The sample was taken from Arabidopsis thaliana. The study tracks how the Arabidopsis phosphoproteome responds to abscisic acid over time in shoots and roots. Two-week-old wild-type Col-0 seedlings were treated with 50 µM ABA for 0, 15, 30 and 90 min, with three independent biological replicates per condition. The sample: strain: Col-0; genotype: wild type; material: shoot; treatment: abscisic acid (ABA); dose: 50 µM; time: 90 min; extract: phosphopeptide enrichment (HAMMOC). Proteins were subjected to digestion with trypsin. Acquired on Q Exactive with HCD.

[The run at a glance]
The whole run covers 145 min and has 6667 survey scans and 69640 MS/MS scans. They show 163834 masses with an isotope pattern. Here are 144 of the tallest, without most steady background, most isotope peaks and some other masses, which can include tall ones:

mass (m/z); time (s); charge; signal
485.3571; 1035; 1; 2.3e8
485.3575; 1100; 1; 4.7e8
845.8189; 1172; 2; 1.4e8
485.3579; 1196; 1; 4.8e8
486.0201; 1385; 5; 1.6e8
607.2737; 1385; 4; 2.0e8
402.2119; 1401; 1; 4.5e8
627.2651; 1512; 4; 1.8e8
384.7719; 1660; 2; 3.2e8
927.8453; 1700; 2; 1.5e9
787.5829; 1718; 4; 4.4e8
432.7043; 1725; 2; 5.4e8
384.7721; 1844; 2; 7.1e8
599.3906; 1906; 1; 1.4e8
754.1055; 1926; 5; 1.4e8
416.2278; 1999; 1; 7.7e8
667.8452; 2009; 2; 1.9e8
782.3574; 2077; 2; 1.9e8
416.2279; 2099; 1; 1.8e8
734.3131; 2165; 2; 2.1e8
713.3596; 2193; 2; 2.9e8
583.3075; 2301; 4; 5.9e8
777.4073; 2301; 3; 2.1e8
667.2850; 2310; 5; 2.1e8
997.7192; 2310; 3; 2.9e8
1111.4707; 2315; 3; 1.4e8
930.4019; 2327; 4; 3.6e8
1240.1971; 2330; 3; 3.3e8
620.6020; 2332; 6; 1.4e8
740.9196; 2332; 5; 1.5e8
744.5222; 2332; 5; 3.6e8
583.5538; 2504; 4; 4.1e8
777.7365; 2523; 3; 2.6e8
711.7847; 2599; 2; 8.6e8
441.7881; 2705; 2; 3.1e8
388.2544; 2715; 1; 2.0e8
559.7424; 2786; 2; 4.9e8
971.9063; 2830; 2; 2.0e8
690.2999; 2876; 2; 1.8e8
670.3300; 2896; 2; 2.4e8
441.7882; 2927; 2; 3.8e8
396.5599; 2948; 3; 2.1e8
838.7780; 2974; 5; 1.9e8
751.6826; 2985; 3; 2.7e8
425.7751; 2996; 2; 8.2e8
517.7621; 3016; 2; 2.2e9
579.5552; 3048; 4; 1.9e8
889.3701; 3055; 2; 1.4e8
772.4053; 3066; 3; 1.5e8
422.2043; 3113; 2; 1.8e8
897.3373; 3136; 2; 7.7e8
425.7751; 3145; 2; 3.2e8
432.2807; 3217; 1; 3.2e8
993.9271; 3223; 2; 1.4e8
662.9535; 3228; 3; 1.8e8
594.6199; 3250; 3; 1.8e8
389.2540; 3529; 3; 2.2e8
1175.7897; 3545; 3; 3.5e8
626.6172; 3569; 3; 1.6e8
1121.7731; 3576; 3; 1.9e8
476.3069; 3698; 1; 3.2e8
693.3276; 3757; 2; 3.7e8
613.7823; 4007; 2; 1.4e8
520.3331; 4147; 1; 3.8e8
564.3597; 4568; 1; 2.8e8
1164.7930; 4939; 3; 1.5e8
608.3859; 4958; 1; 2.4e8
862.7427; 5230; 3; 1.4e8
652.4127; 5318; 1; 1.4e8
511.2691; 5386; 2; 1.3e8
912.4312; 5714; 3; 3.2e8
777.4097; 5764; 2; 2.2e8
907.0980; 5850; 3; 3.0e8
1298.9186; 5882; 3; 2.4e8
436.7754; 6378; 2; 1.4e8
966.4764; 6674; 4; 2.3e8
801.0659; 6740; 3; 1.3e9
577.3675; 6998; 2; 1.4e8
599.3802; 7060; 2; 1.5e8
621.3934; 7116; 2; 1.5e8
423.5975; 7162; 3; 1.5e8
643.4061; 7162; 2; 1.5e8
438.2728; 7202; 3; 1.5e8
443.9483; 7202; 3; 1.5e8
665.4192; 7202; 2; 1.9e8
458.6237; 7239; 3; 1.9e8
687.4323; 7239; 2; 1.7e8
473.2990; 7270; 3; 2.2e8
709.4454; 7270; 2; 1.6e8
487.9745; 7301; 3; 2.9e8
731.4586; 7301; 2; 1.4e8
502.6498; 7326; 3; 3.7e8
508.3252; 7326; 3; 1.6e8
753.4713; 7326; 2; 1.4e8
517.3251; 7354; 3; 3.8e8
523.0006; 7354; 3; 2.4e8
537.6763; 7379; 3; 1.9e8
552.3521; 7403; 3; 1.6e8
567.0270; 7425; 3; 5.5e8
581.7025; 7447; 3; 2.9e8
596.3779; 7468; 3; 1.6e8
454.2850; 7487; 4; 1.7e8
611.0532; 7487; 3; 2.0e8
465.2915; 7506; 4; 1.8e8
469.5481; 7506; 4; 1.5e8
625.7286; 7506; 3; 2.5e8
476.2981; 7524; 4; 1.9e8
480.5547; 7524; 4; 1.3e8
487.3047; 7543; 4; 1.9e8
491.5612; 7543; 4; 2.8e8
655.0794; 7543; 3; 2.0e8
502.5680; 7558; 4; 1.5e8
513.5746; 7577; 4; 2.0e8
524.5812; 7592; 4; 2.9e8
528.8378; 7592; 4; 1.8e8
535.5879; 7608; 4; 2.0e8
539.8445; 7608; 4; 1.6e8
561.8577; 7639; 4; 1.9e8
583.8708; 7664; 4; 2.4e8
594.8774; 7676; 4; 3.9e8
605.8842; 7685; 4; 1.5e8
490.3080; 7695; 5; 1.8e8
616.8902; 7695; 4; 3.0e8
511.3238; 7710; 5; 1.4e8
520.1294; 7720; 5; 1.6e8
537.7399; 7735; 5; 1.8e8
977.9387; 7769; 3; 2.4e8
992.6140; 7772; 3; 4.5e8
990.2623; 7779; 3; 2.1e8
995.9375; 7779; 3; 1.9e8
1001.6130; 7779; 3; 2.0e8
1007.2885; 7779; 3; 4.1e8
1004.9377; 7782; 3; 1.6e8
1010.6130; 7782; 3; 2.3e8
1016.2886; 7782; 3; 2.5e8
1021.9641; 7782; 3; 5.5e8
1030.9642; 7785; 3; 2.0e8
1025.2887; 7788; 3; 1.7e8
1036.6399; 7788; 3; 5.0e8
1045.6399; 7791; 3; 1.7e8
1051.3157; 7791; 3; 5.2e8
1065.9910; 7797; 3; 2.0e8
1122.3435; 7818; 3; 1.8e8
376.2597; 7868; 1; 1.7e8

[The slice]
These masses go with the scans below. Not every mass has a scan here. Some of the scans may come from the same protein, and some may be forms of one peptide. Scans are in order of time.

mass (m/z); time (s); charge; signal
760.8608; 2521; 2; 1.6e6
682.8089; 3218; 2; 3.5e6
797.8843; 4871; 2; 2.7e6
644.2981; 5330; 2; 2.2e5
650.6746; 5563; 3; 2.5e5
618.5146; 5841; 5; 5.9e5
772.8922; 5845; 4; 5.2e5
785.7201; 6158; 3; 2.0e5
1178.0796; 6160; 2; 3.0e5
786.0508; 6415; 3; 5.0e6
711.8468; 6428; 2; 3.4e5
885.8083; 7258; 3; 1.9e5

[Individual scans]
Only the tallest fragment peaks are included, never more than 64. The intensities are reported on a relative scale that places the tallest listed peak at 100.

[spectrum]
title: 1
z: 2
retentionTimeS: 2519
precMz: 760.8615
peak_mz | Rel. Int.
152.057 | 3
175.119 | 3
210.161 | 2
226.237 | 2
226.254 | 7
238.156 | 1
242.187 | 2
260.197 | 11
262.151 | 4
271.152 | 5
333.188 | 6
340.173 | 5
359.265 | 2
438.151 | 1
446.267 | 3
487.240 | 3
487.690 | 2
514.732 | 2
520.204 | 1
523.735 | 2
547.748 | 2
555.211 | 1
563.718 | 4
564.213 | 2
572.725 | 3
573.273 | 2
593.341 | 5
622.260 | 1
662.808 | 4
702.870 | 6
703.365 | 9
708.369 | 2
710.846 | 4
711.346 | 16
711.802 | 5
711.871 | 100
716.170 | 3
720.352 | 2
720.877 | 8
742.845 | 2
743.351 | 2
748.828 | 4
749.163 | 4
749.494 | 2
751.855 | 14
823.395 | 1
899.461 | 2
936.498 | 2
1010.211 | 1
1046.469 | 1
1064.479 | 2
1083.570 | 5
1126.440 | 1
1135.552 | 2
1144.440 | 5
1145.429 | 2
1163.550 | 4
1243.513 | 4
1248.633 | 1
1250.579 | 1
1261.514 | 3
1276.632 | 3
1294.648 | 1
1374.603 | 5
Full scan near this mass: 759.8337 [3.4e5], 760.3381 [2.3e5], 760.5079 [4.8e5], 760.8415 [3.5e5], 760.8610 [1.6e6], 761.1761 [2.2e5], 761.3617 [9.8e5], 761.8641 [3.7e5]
Ion assignments: y2 at 260.197; y3 at 359.265; y9 at 936.498; y10 at 1083.570; y11 at 1250.579; b2 at 271.152; b3 at 438.151; b8++ at 487.690; b11 at 1261.514; b12 at 1374.603; y2-H2O at 242.187; b3-H3PO4 at 340.173; b4-H3PO4 at 487.240; b10-H3PO4 at 1064.479; b10-H2O at 1144.440; b10-NH3 at 1145.429; b10-H2O++ at 572.725; b11-H3PO4 at 1163.550; b11-H2O at 1243.513; b11-H2O++ at 622.260; b12-H3PO4 at 1276.632; precursor-H3PO4++ at 711.871; precursor-H2O++ at 751.855
Rank 1: RNS[Phospho]FTSNSTSVLK
Certainty: very high
Source protein: Microtubule-associated protein 70-1 (MAP70.1, Q9C9X0)

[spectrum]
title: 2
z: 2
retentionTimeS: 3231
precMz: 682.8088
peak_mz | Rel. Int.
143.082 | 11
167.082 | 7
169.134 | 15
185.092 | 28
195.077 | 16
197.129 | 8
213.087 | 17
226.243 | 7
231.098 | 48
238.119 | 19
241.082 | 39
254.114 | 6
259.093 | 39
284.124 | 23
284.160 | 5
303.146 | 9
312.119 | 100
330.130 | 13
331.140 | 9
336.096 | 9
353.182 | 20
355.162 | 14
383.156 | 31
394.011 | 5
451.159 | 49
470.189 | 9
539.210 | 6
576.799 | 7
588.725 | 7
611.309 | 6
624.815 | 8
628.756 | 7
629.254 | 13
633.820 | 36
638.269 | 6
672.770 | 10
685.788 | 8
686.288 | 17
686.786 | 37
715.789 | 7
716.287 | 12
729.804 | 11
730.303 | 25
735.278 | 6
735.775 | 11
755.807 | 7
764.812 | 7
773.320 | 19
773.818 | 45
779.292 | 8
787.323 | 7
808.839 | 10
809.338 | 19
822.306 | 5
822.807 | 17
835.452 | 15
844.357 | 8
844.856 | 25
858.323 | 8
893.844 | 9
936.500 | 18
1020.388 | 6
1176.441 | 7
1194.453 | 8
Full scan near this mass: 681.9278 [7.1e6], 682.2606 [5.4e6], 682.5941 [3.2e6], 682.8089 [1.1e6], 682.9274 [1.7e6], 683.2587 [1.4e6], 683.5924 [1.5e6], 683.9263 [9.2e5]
Ion assignments: y8 at 835.452; y9 at 936.500; y11-H3PO4++ at 576.799; b3-H3PO4 at 331.140; precursor-H3PO4++ at 633.820
Rank 1: NS[Phospho]FTSNSTSVLK
Certainty: high
Source protein: Microtubule-associated protein 70-1 (MAP70.1, Q9C9X0)

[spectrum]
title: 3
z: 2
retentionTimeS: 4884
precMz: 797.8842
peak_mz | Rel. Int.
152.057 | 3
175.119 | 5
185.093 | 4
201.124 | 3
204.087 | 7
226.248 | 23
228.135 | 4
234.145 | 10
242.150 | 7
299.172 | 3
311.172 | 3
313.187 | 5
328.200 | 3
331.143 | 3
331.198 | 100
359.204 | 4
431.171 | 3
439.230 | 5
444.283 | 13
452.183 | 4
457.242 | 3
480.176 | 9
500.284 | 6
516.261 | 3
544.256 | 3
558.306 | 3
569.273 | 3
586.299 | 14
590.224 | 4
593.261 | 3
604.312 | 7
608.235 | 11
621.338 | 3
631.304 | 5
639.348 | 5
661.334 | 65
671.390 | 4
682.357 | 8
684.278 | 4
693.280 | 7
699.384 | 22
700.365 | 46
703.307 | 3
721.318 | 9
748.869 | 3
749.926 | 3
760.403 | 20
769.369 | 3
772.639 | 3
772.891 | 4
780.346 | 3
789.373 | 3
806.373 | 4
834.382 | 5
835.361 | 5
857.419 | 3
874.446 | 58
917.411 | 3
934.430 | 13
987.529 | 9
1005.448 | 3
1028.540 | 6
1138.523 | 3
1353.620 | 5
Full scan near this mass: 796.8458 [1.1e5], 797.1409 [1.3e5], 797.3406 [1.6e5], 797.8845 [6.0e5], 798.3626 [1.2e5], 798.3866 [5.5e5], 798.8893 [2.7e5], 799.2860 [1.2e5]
Ion assignments: y2 at 234.145; y3 at 331.198; y4 at 444.283; y5 at 604.312; y6 at 661.334; y7 at 760.403; y8 at 874.446; y9 at 987.529; y10 at 1138.523; y13 at 1353.620; y15++ at 769.369; b3 at 242.150; b4 at 299.172; b6 at 457.242; b7 at 608.235; b8 at 721.318; b9 at 835.361; b10 at 934.430; y3-H2O at 313.187; y5-H2O at 586.299; y8-NH3 at 857.419; b6-H2O at 439.230; b7-H2O at 590.224; b8-H2O at 703.307; b10-NH3 at 917.411; precursor-NH3++ at 789.373; PS internal at 185.093; LN internal at 228.135; GC[Carbamidomethyl]I internal at 331.143; NVGC[Carbamidomethyl] internal at 431.171; TC[Trioxidation]LN internal at 480.176
Rank 1: GALGGTC[Trioxidation]LNVGC[Carbamidomethyl]IPSK
Certainty: high
Source protein: Dihydrolipoyl dehydrogenase 1, mitochondrial (LPD1, Q9M5K3) (or a close relative)

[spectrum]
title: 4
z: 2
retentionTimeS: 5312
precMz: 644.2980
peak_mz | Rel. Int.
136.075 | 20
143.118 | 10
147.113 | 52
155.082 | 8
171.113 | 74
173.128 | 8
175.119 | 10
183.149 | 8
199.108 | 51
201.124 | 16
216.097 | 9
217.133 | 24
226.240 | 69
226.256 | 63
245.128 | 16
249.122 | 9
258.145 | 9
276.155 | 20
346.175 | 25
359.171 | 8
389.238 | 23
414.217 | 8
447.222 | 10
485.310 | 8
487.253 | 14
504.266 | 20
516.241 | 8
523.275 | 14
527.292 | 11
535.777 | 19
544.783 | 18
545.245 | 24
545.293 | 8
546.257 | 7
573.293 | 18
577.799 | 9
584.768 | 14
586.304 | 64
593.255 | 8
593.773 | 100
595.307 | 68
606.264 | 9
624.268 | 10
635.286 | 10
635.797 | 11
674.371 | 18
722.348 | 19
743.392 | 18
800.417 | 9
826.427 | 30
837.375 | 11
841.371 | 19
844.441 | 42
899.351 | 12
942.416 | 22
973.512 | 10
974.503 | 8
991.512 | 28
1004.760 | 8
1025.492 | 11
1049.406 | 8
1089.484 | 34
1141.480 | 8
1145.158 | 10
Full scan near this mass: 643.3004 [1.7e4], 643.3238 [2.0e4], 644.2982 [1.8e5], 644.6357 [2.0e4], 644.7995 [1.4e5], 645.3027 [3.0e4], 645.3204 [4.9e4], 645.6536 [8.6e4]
Ion assignments: y1 at 147.113; y2 at 276.155; y3 at 389.238; y4 at 504.266; y6 at 674.371; y7 at 841.371; y8 at 942.416; y9 at 1089.484; y9++ at 545.245; y10++ at 593.773; b2 at 199.108; b3 at 346.175; b4 at 447.222; b8 at 899.351; b10 at 1141.480; y2-H2O at 258.145; y7-H3PO4 at 743.392; y8-H3PO4 at 844.441; y9-H3PO4 at 991.512; y10-H3PO4++ at 544.783; y10-H2O++ at 584.768; b5-H3PO4 at 516.241; a2 at 171.113; precursor-H3PO4++ at 595.307; precursor-H2O++ at 635.286; PF-CO internal at 217.133; PF internal at 245.128; FT internal at 249.122
Rank 1: TPFTS[Phospho]GLDLEK
Certainty: very high
Source protein: Dihydrolipoyl dehydrogenase 1, mitochondrial (LPD1, Q9M5K3) (or a close relative)

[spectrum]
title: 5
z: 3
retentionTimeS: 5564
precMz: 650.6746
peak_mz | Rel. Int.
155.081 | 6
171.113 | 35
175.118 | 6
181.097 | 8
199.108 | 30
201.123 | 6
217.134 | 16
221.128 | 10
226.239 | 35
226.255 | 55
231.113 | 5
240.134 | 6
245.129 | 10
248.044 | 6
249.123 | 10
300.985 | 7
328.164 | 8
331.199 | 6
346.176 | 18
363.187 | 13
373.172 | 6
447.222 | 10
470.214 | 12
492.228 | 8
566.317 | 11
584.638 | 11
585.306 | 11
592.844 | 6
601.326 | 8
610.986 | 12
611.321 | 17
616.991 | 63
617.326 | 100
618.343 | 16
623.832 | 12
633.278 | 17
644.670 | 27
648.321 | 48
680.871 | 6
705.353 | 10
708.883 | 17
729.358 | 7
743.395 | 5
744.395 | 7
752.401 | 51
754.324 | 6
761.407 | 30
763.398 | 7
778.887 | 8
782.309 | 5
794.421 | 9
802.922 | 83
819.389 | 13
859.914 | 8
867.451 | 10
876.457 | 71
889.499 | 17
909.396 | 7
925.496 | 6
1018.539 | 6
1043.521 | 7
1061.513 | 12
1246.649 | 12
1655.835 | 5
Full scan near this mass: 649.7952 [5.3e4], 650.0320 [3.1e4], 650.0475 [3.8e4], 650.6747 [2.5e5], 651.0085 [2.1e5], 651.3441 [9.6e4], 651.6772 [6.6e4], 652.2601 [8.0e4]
Against scan 4, the neutral mass is about 662.42 Da heavier. Recurring here: scan 4's b2, b3 and b4. Shifted by that mass, divided by the ion's charge: scan 4's y9++ to 876.457 (y16++ here).
Ion assignments: y3 at 363.187; y4 at 492.228; y6 at 648.321; y7 at 761.407; y8 at 889.499; y9 at 1018.539; y10++ at 566.317; y11 at 1246.649; y11++ at 623.832; y13++ at 708.883; y14++ at 752.401; y15++ at 802.922; y16++ at 876.457; y16+++ at 584.638; y17+++ at 616.991; b2 at 199.108; b3 at 346.176; b4 at 447.222; b8 at 819.389; b10 at 1061.513; b15++ at 794.421; y7-H2O at 743.395; y16-H2O++ at 867.451; b2-H2O at 181.097; b3-H2O at 328.164; a2 at 171.113; precursor-H2O+++ at 644.670; PF-CO internal at 217.134; FT-CO internal at 221.128; FT-H2O internal at 231.113; PF internal at 245.129; FT internal at 249.123; SGLD internal at 373.172; y17+++ M+1 at 617.326
Rank 1: TPFTSGLDLEKIGVETDK
Certainty: very high
Source protein: Dihydrolipoyl dehydrogenase 1, mitochondrial (LPD1, Q9M5K3) (or a close relative)

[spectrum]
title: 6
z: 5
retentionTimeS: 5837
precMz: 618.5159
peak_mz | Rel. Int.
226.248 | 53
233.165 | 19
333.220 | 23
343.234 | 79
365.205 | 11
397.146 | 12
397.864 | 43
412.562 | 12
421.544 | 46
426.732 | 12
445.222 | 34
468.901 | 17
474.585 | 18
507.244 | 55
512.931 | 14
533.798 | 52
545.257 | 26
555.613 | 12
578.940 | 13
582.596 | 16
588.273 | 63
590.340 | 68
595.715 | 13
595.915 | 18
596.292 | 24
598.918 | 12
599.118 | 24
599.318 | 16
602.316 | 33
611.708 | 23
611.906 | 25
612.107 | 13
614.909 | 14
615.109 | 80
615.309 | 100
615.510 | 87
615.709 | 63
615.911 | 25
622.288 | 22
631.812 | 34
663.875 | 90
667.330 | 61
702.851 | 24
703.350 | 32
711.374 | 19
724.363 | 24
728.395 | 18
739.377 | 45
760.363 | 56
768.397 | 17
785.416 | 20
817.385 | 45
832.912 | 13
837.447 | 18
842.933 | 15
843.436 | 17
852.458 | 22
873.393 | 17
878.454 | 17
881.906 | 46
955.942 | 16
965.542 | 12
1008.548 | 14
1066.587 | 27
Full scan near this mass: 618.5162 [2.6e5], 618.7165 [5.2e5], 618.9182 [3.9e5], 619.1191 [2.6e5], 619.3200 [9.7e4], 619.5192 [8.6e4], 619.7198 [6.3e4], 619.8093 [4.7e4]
Ion assignments: y3 at 343.234; y6 at 602.316; y7 at 739.377; y8 at 852.458; y8++ at 426.732; y9 at 965.542; y10 at 1066.587; y10++ at 533.798; y11++ at 590.340; y12++ at 663.875; y13++ at 728.395; y14++ at 785.416; y15++ at 842.933; y16++ at 878.454; b5++ at 333.220; b9++ at 596.292; b9+++ at 397.864; b10++ at 631.812; b10+++ at 421.544; b11++ at 667.330; b11+++ at 445.222; b12++ at 702.851; b12+++ at 468.901; b13++ at 760.363; b13+++ at 507.244; b14++ at 817.385; b14+++ at 545.257; b15++ at 881.906; b15+++ at 588.273; b13-H3PO4++ at 711.374; b14-H3PO4++ at 768.397; b15-H3PO4++ at 832.912; b15-NH3++ at 873.393; precursor-H3PO4^5 at 598.918; precursor-H2O^5 at 614.909; precursor-NH3^5 at 615.109; HGSD internal at 397.146; precursor-H3PO4^5 M+1 at 599.118; precursor-H3PO4^5 M+2 at 599.318; precursor-NH3^5 M+1 at 615.309; precursor-NH3^5 M+2 at 615.510; precursor-NH3^5 M+3 at 615.709; b12++ M+1 at 703.350; y15++ M+1 at 843.436
Rank 1: RRPVRPS[Phospho]FDAAADNEFITLLHGSDPVK
Certainty: very high
Source protein: Microtubule-associated protein 70-1 (MAP70.1, Q9C9X0)

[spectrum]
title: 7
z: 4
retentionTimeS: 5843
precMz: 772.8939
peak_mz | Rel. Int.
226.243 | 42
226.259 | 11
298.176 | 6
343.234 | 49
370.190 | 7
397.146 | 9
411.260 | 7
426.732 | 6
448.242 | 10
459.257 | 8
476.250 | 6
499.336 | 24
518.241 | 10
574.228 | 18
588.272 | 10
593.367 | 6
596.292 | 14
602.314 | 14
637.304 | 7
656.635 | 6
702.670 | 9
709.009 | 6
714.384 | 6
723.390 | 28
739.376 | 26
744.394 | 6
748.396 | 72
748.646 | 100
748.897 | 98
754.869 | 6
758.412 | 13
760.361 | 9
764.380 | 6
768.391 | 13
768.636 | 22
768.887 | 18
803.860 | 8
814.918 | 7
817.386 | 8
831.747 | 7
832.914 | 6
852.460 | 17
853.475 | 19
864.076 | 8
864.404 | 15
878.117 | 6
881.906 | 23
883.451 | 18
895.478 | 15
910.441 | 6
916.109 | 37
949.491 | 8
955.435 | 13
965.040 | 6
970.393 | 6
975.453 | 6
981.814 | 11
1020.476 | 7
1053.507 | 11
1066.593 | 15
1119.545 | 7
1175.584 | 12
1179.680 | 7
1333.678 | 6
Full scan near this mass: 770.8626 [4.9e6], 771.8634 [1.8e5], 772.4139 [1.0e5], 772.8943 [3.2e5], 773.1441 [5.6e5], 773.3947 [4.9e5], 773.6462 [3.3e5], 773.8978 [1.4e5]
The same neutral mass as scan 6, at another charge and at about the same time. Shared peaks include that scan's b15++, b15+++, y3, y6, y7, y8, y8++ and y10.
Ion assignments: y3 at 343.234; y6 at 602.314; y7 at 739.376; y7++ at 370.190; y8 at 852.460; y8++ at 426.732; y10 at 1066.593; y11 at 1179.680; y18++ at 949.491; b9++ at 596.292; b13++ at 760.361; b14++ at 817.386; b15++ at 881.906; b15+++ at 588.272; b16++ at 955.435; b16+++ at 637.304; b20++ at 1175.584; b24+++ at 916.109; b15-H3PO4++ at 832.914; b18-H2O++ at 1053.507; precursor-H3PO4++++ at 748.396; precursor-H2O++++ at 768.391; precursor-NH3++++ at 768.636; HGSD internal at 397.146; precursor-H3PO4++++ M+1 at 748.646; precursor-H3PO4++++ M+2 at 748.897; precursor-NH3++++ M+1 at 768.887
Rank 1: RRPVRPS[Phospho]FDAAADNEFITLLHGSDPVK
Certainty: high
Source protein: Microtubule-associated protein 70-1 (MAP70.1, Q9C9X0)

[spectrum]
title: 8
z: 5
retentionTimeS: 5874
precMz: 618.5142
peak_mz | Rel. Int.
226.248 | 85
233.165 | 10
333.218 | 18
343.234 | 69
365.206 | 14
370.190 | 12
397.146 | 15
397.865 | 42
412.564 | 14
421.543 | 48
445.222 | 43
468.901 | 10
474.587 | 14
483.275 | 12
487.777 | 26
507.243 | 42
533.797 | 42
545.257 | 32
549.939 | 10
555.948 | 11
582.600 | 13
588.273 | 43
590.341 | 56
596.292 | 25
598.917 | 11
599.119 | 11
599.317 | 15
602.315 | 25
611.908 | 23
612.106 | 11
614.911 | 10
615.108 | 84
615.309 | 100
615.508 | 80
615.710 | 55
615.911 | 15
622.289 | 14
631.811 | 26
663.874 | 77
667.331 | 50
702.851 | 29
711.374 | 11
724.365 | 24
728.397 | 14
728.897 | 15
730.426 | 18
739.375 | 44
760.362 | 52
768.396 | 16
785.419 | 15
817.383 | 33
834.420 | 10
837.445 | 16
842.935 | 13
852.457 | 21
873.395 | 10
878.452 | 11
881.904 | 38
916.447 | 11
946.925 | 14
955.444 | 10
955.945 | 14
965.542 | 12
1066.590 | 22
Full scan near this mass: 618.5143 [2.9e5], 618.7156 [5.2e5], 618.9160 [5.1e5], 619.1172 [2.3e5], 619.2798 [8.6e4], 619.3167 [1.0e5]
Same precursor as scan 6. Shared peaks include scan 6's y10, y10++, y11++, y12++, y13++, y14++, y15++ and y16++.
Ion assignments: y3 at 343.234; y6 at 602.315; y7 at 739.375; y7++ at 370.190; y8 at 852.457; y9 at 965.542; y9++ at 483.275; y10 at 1066.590; y10++ at 533.797; y11++ at 590.341; y12++ at 663.874; y13++ at 728.397; y14++ at 785.419; y15++ at 842.935; y16++ at 878.452; b5++ at 333.218; b9++ at 596.292; b9+++ at 397.865; b10++ at 631.811; b10+++ at 421.543; b11++ at 667.331; b11+++ at 445.222; b12++ at 702.851; b12+++ at 468.901; b13++ at 760.362; b13+++ at 507.243; b14++ at 817.383; b14+++ at 545.257; b15++ at 881.904; b15+++ at 588.273; b16++ at 955.444; y15-NH3++ at 834.420; b13-H3PO4++ at 711.374; b14-H3PO4++ at 768.396; b15-NH3++ at 873.395; b16-NH3++ at 946.925; precursor-H3PO4^5 at 598.917; precursor-H2O^5 at 614.911; precursor-NH3^5 at 615.108; HGSD internal at 397.146; precursor-H3PO4^5 M+1 at 599.119; precursor-H3PO4^5 M+2 at 599.317; precursor-NH3^5 M+1 at 615.309; precursor-NH3^5 M+2 at 615.508; precursor-NH3^5 M+3 at 615.710; y13++ M+1 at 728.897; b16++ M+1 at 955.945
Rank 1: RRPVRPS[Phospho]FDAAADNEFITLLHGSDPVK
Certainty: very high
Source protein: Microtubule-associated protein 70-1 (MAP70.1, Q9C9X0)

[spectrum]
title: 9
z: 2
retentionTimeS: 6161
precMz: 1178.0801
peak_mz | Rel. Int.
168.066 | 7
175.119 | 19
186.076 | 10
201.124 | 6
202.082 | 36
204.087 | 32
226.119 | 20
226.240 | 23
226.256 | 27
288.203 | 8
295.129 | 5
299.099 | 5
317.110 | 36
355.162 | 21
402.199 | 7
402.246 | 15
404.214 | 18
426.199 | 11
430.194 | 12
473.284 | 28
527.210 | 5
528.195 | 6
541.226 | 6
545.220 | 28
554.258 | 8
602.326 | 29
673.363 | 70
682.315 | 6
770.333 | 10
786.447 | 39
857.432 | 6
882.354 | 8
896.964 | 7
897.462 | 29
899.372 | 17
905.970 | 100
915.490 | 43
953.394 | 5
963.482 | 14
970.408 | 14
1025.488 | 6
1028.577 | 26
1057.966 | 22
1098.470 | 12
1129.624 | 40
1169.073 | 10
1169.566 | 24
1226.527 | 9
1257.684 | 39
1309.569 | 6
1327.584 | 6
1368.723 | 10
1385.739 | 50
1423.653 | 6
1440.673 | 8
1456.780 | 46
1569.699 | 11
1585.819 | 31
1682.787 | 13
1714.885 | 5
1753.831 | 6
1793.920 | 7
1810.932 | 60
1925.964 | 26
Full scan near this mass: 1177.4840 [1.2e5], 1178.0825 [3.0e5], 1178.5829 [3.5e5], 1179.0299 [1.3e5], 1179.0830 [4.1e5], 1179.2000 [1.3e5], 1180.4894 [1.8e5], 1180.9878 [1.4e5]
Ion assignments: y1 at 175.119; y2 at 288.203; y3 at 402.246; y4 at 473.284; y5 at 602.326; y6 at 673.363; y7 at 786.447; y8 at 915.490; y9 at 1028.577; y10 at 1129.624; y11 at 1257.684; y12 at 1385.739; y13 at 1456.780; y14 at 1585.819; y16 at 1810.932; y16++ at 905.970; y17 at 1925.964; y17++ at 963.482; b2 at 202.082; b3 at 317.110; b4 at 430.194; b5 at 545.220; b7 at 770.333; b8 at 899.372; b9 at 970.408; b10 at 1098.470; b11 at 1226.527; b12 at 1327.584; b13 at 1440.673; b14 at 1569.699; b15 at 1682.787; b16 at 1753.831; y12-NH3 at 1368.723; y16-H2O++ at 896.964; b3-H2O at 299.099; b5-H2O at 527.210; b5-NH3 at 528.195; b8-NH3 at 882.354; b9-NH3 at 953.394; b12-H2O at 1309.569; a4 at 402.199; precursor-H2O++ at 1169.073; precursor-NH3++ at 1169.566; PQ internal at 226.119; PQE internal at 355.162; PQEA internal at 426.199; PQEAQ internal at 554.258; PQEAQQ internal at 682.315
Rank 1: NSDIDPQEAQQTLEIAEANLR
Certainty: very high
Source protein: ATP synthase epsilon chain, chloroplastic (atpE, P09468)

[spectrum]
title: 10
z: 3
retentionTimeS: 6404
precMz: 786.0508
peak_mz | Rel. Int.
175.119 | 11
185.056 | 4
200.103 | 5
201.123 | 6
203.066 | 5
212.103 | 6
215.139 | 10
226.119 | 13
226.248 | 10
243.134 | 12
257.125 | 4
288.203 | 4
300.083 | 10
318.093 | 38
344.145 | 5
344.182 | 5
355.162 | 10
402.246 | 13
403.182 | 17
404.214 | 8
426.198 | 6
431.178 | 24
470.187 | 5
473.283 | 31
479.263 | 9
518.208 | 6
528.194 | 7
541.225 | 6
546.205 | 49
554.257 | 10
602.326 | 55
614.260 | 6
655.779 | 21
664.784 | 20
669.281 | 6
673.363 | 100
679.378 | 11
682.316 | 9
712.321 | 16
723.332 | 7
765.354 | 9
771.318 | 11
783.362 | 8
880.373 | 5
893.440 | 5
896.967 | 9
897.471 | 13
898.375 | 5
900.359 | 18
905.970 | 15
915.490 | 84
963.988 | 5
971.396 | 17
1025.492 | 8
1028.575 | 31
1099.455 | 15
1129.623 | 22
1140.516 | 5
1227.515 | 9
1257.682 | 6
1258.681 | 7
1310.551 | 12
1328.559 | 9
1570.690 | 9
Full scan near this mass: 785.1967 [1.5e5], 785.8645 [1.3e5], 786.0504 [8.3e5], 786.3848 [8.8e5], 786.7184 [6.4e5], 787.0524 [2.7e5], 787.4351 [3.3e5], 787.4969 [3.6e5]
Relative to scan 9, the neutral mass is about 0.98 Da heavier. The peaks in common include that scan's y4, y5, y6, y8, y9, y10, y11 and y16++. Shifted by that mass: scan 9's b2 to 203.066, b3 to 318.093, b4 to 431.178, b5 to 546.205, b7 to 771.318.
Ion assignments: y1 at 175.119; y2 at 288.203; y3 at 402.246; y4 at 473.283; y5 at 602.326; y6 at 673.363; y8 at 915.490; y9 at 1028.575; y10 at 1129.623; y11 at 1257.682; y16++ at 905.970; b2 at 203.066; b3 at 318.093; b4 at 431.178; b5 at 546.205; b7 at 771.318; b8 at 900.359; b9 at 971.396; b10 at 1099.455; b11 at 1227.515; b12 at 1328.559; b14 at 1570.690; y16-H2O++ at 896.967; b2-H2O at 185.056; b3-H2O at 300.083; b5-H2O at 528.194; b12-H2O at 1310.551; a4 at 403.182; a5 at 518.208; AQ internal at 200.103; TL internal at 215.139; PQ internal at 226.119; LE internal at 243.134; QQ internal at 257.125; DID internal at 344.145; TLE internal at 344.182; PQE internal at 355.162; PQEA internal at 426.198; DPQE internal at 470.187; PQEAQ internal at 554.257; PQEAQQ internal at 682.316; y16-H2O++ M+1 at 897.471; y11 M+1 at 1258.681
Rank 1: N[Deamidated]SDIDPQEAQQTLEIAEANLR
Certainty: very high
Source protein: ATP synthase epsilon chain, chloroplastic (atpE, P09468)

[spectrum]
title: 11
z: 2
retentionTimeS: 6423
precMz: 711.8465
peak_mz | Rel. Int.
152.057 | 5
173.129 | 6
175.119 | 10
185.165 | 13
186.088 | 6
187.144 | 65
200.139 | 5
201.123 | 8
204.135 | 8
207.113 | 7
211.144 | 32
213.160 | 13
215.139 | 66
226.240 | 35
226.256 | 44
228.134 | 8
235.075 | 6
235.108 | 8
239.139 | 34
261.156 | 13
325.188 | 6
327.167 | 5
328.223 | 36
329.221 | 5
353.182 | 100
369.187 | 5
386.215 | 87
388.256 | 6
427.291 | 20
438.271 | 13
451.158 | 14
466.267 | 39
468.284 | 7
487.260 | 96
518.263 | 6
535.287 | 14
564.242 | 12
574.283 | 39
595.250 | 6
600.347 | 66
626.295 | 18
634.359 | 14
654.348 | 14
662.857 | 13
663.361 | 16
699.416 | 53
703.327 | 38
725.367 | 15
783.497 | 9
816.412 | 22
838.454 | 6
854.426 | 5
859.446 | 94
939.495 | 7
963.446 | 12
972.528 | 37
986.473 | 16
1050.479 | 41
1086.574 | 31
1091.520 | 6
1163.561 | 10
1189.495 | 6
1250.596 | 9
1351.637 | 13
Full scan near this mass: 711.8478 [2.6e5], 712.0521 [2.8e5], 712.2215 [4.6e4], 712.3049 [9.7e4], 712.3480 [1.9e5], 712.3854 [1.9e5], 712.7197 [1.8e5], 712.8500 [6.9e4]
Ion assignments: y1 at 175.119; y3 at 386.215; y4 at 487.260; y5 at 600.347; y6 at 699.416; y7 at 859.446; y8 at 972.528; y9 at 1086.574; b3 at 451.158; b4 at 564.242; y3-NH3 at 369.187; b2-H3PO4 at 239.139; b3-H3PO4 at 353.182; b4-H3PO4 at 466.267; b5-H3PO4 at 626.295; b6-H3PO4 at 725.367; b7-H3PO4 at 838.454; b8-H3PO4 at 939.495; precursor-H3PO4++ at 662.857; precursor-NH3++ at 703.327; VL-CO internal at 185.165; LT-CO internal at 187.144; LN-CO internal at 200.139; VL internal at 213.160; LT internal at 215.139; LN internal at 228.134; precursor-H3PO4++ M+1 at 663.361
Rank 1: [Acetyl]-T[Phospho]LNLC[Carbamidomethyl]VLTPNR
Certainty: very high
Source protein: ATP synthase epsilon chain, chloroplastic (atpE, P09468)

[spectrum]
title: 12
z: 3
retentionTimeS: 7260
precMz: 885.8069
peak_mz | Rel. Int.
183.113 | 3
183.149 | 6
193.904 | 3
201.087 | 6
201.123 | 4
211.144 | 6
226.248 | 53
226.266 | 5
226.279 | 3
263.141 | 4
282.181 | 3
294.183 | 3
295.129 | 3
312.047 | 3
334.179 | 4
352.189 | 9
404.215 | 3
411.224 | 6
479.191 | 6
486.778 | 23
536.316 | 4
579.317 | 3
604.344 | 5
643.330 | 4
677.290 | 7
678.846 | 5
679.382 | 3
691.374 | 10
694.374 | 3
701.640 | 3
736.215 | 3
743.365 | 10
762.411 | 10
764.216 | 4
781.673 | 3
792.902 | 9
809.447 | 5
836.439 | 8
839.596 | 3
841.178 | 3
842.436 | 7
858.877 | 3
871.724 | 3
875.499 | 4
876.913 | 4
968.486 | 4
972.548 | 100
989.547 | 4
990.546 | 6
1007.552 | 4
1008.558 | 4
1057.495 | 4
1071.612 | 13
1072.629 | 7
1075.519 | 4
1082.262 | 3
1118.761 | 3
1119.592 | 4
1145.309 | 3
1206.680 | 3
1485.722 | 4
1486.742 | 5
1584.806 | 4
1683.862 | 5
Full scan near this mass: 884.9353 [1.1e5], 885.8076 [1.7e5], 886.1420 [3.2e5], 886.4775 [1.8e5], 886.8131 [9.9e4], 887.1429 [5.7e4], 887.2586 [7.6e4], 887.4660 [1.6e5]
Ion assignments: y6 at 604.344; y7 at 691.374; y8 at 762.411; y9 at 875.499; y10 at 972.548; y10++ at 486.778; y11 at 1071.612; y11++ at 536.316; b4 at 479.191; b6 at 677.290; b10 at 1075.519; b14 at 1485.722; b15 at 1584.806; b16 at 1683.862; b6-H3PO4 at 579.317; b10-H2O at 1057.495; LS-H2O internal at 183.113; PL-CO internal at 183.149; AE internal at 201.087; LS internal at 201.123; PL internal at 211.144; PLA internal at 282.181; PLAE internal at 411.224
Rank 1: TS[Phospho]PLPTPLSTPLAEVVPLASSVAATR
Certainty: moderate
Could also be: T[Phospho]SPLPTPLSTPLAEVVPLASSVAATR, very low
Source protein: RING-H2 finger protein ATL70 (ATL70, Q8RX29)

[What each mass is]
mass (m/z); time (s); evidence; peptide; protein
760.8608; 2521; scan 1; RNS[Phospho]FTSNSTSVLK; MAP70.1
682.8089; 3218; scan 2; NS[Phospho]FTSNSTSVLK; MAP70.1
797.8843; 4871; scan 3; GALGGTC[Trioxidation]LNVGC[Carbamidomethyl]IPSK; LPD1 (or a close relative)
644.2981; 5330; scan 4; TPFTS[Phospho]GLDLEK; LPD1 (or a close relative)
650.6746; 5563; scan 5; TPFTSGLDLEKIGVETDK; LPD1 (or a close relative)
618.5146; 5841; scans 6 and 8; RRPVRPS[Phospho]FDAAADNEFITLLHGSDPVK; MAP70.1
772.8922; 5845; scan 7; RRPVRPS[Phospho]FDAAADNEFITLLHGSDPVK; MAP70.1
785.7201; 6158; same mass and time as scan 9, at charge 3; NSDIDPQEAQQTLEIAEANLR; atpE
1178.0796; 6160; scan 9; NSDIDPQEAQQTLEIAEANLR; atpE
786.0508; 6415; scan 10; N[Deamidated]SDIDPQEAQQTLEIAEANLR; atpE
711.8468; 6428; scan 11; [Acetyl]-T[Phospho]LNLC[Carbamidomethyl]VLTPNR; atpE
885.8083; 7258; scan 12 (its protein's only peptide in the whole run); TS[Phospho]PLPTPLSTPLAEVVPLASSVAATR (site uncertain); ATL70 (rests on one peptide)

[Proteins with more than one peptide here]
- Scans 1, 2, 6, 7 and 8: 3 peptides of Microtubule-associated protein 70-1 (MAP70.1, Q9C9X0). These scans cover residues 43-69 and 433-445 of its 622 residues.
- Scans 3, 4 and 5: 3 peptides of Dihydrolipoyl dehydrogenase 1, mitochondrial (LPD1, Q9M5K3). These scans cover residues 76-91 and 315-332 of its 507 residues. Each could also come from a close relative.
- Scans 9, 10 and 11: 2 peptides of ATP synthase epsilon chain, chloroplastic (atpE, P09468). These scans cover residues 2-12 and 84-104 of its 132 residues.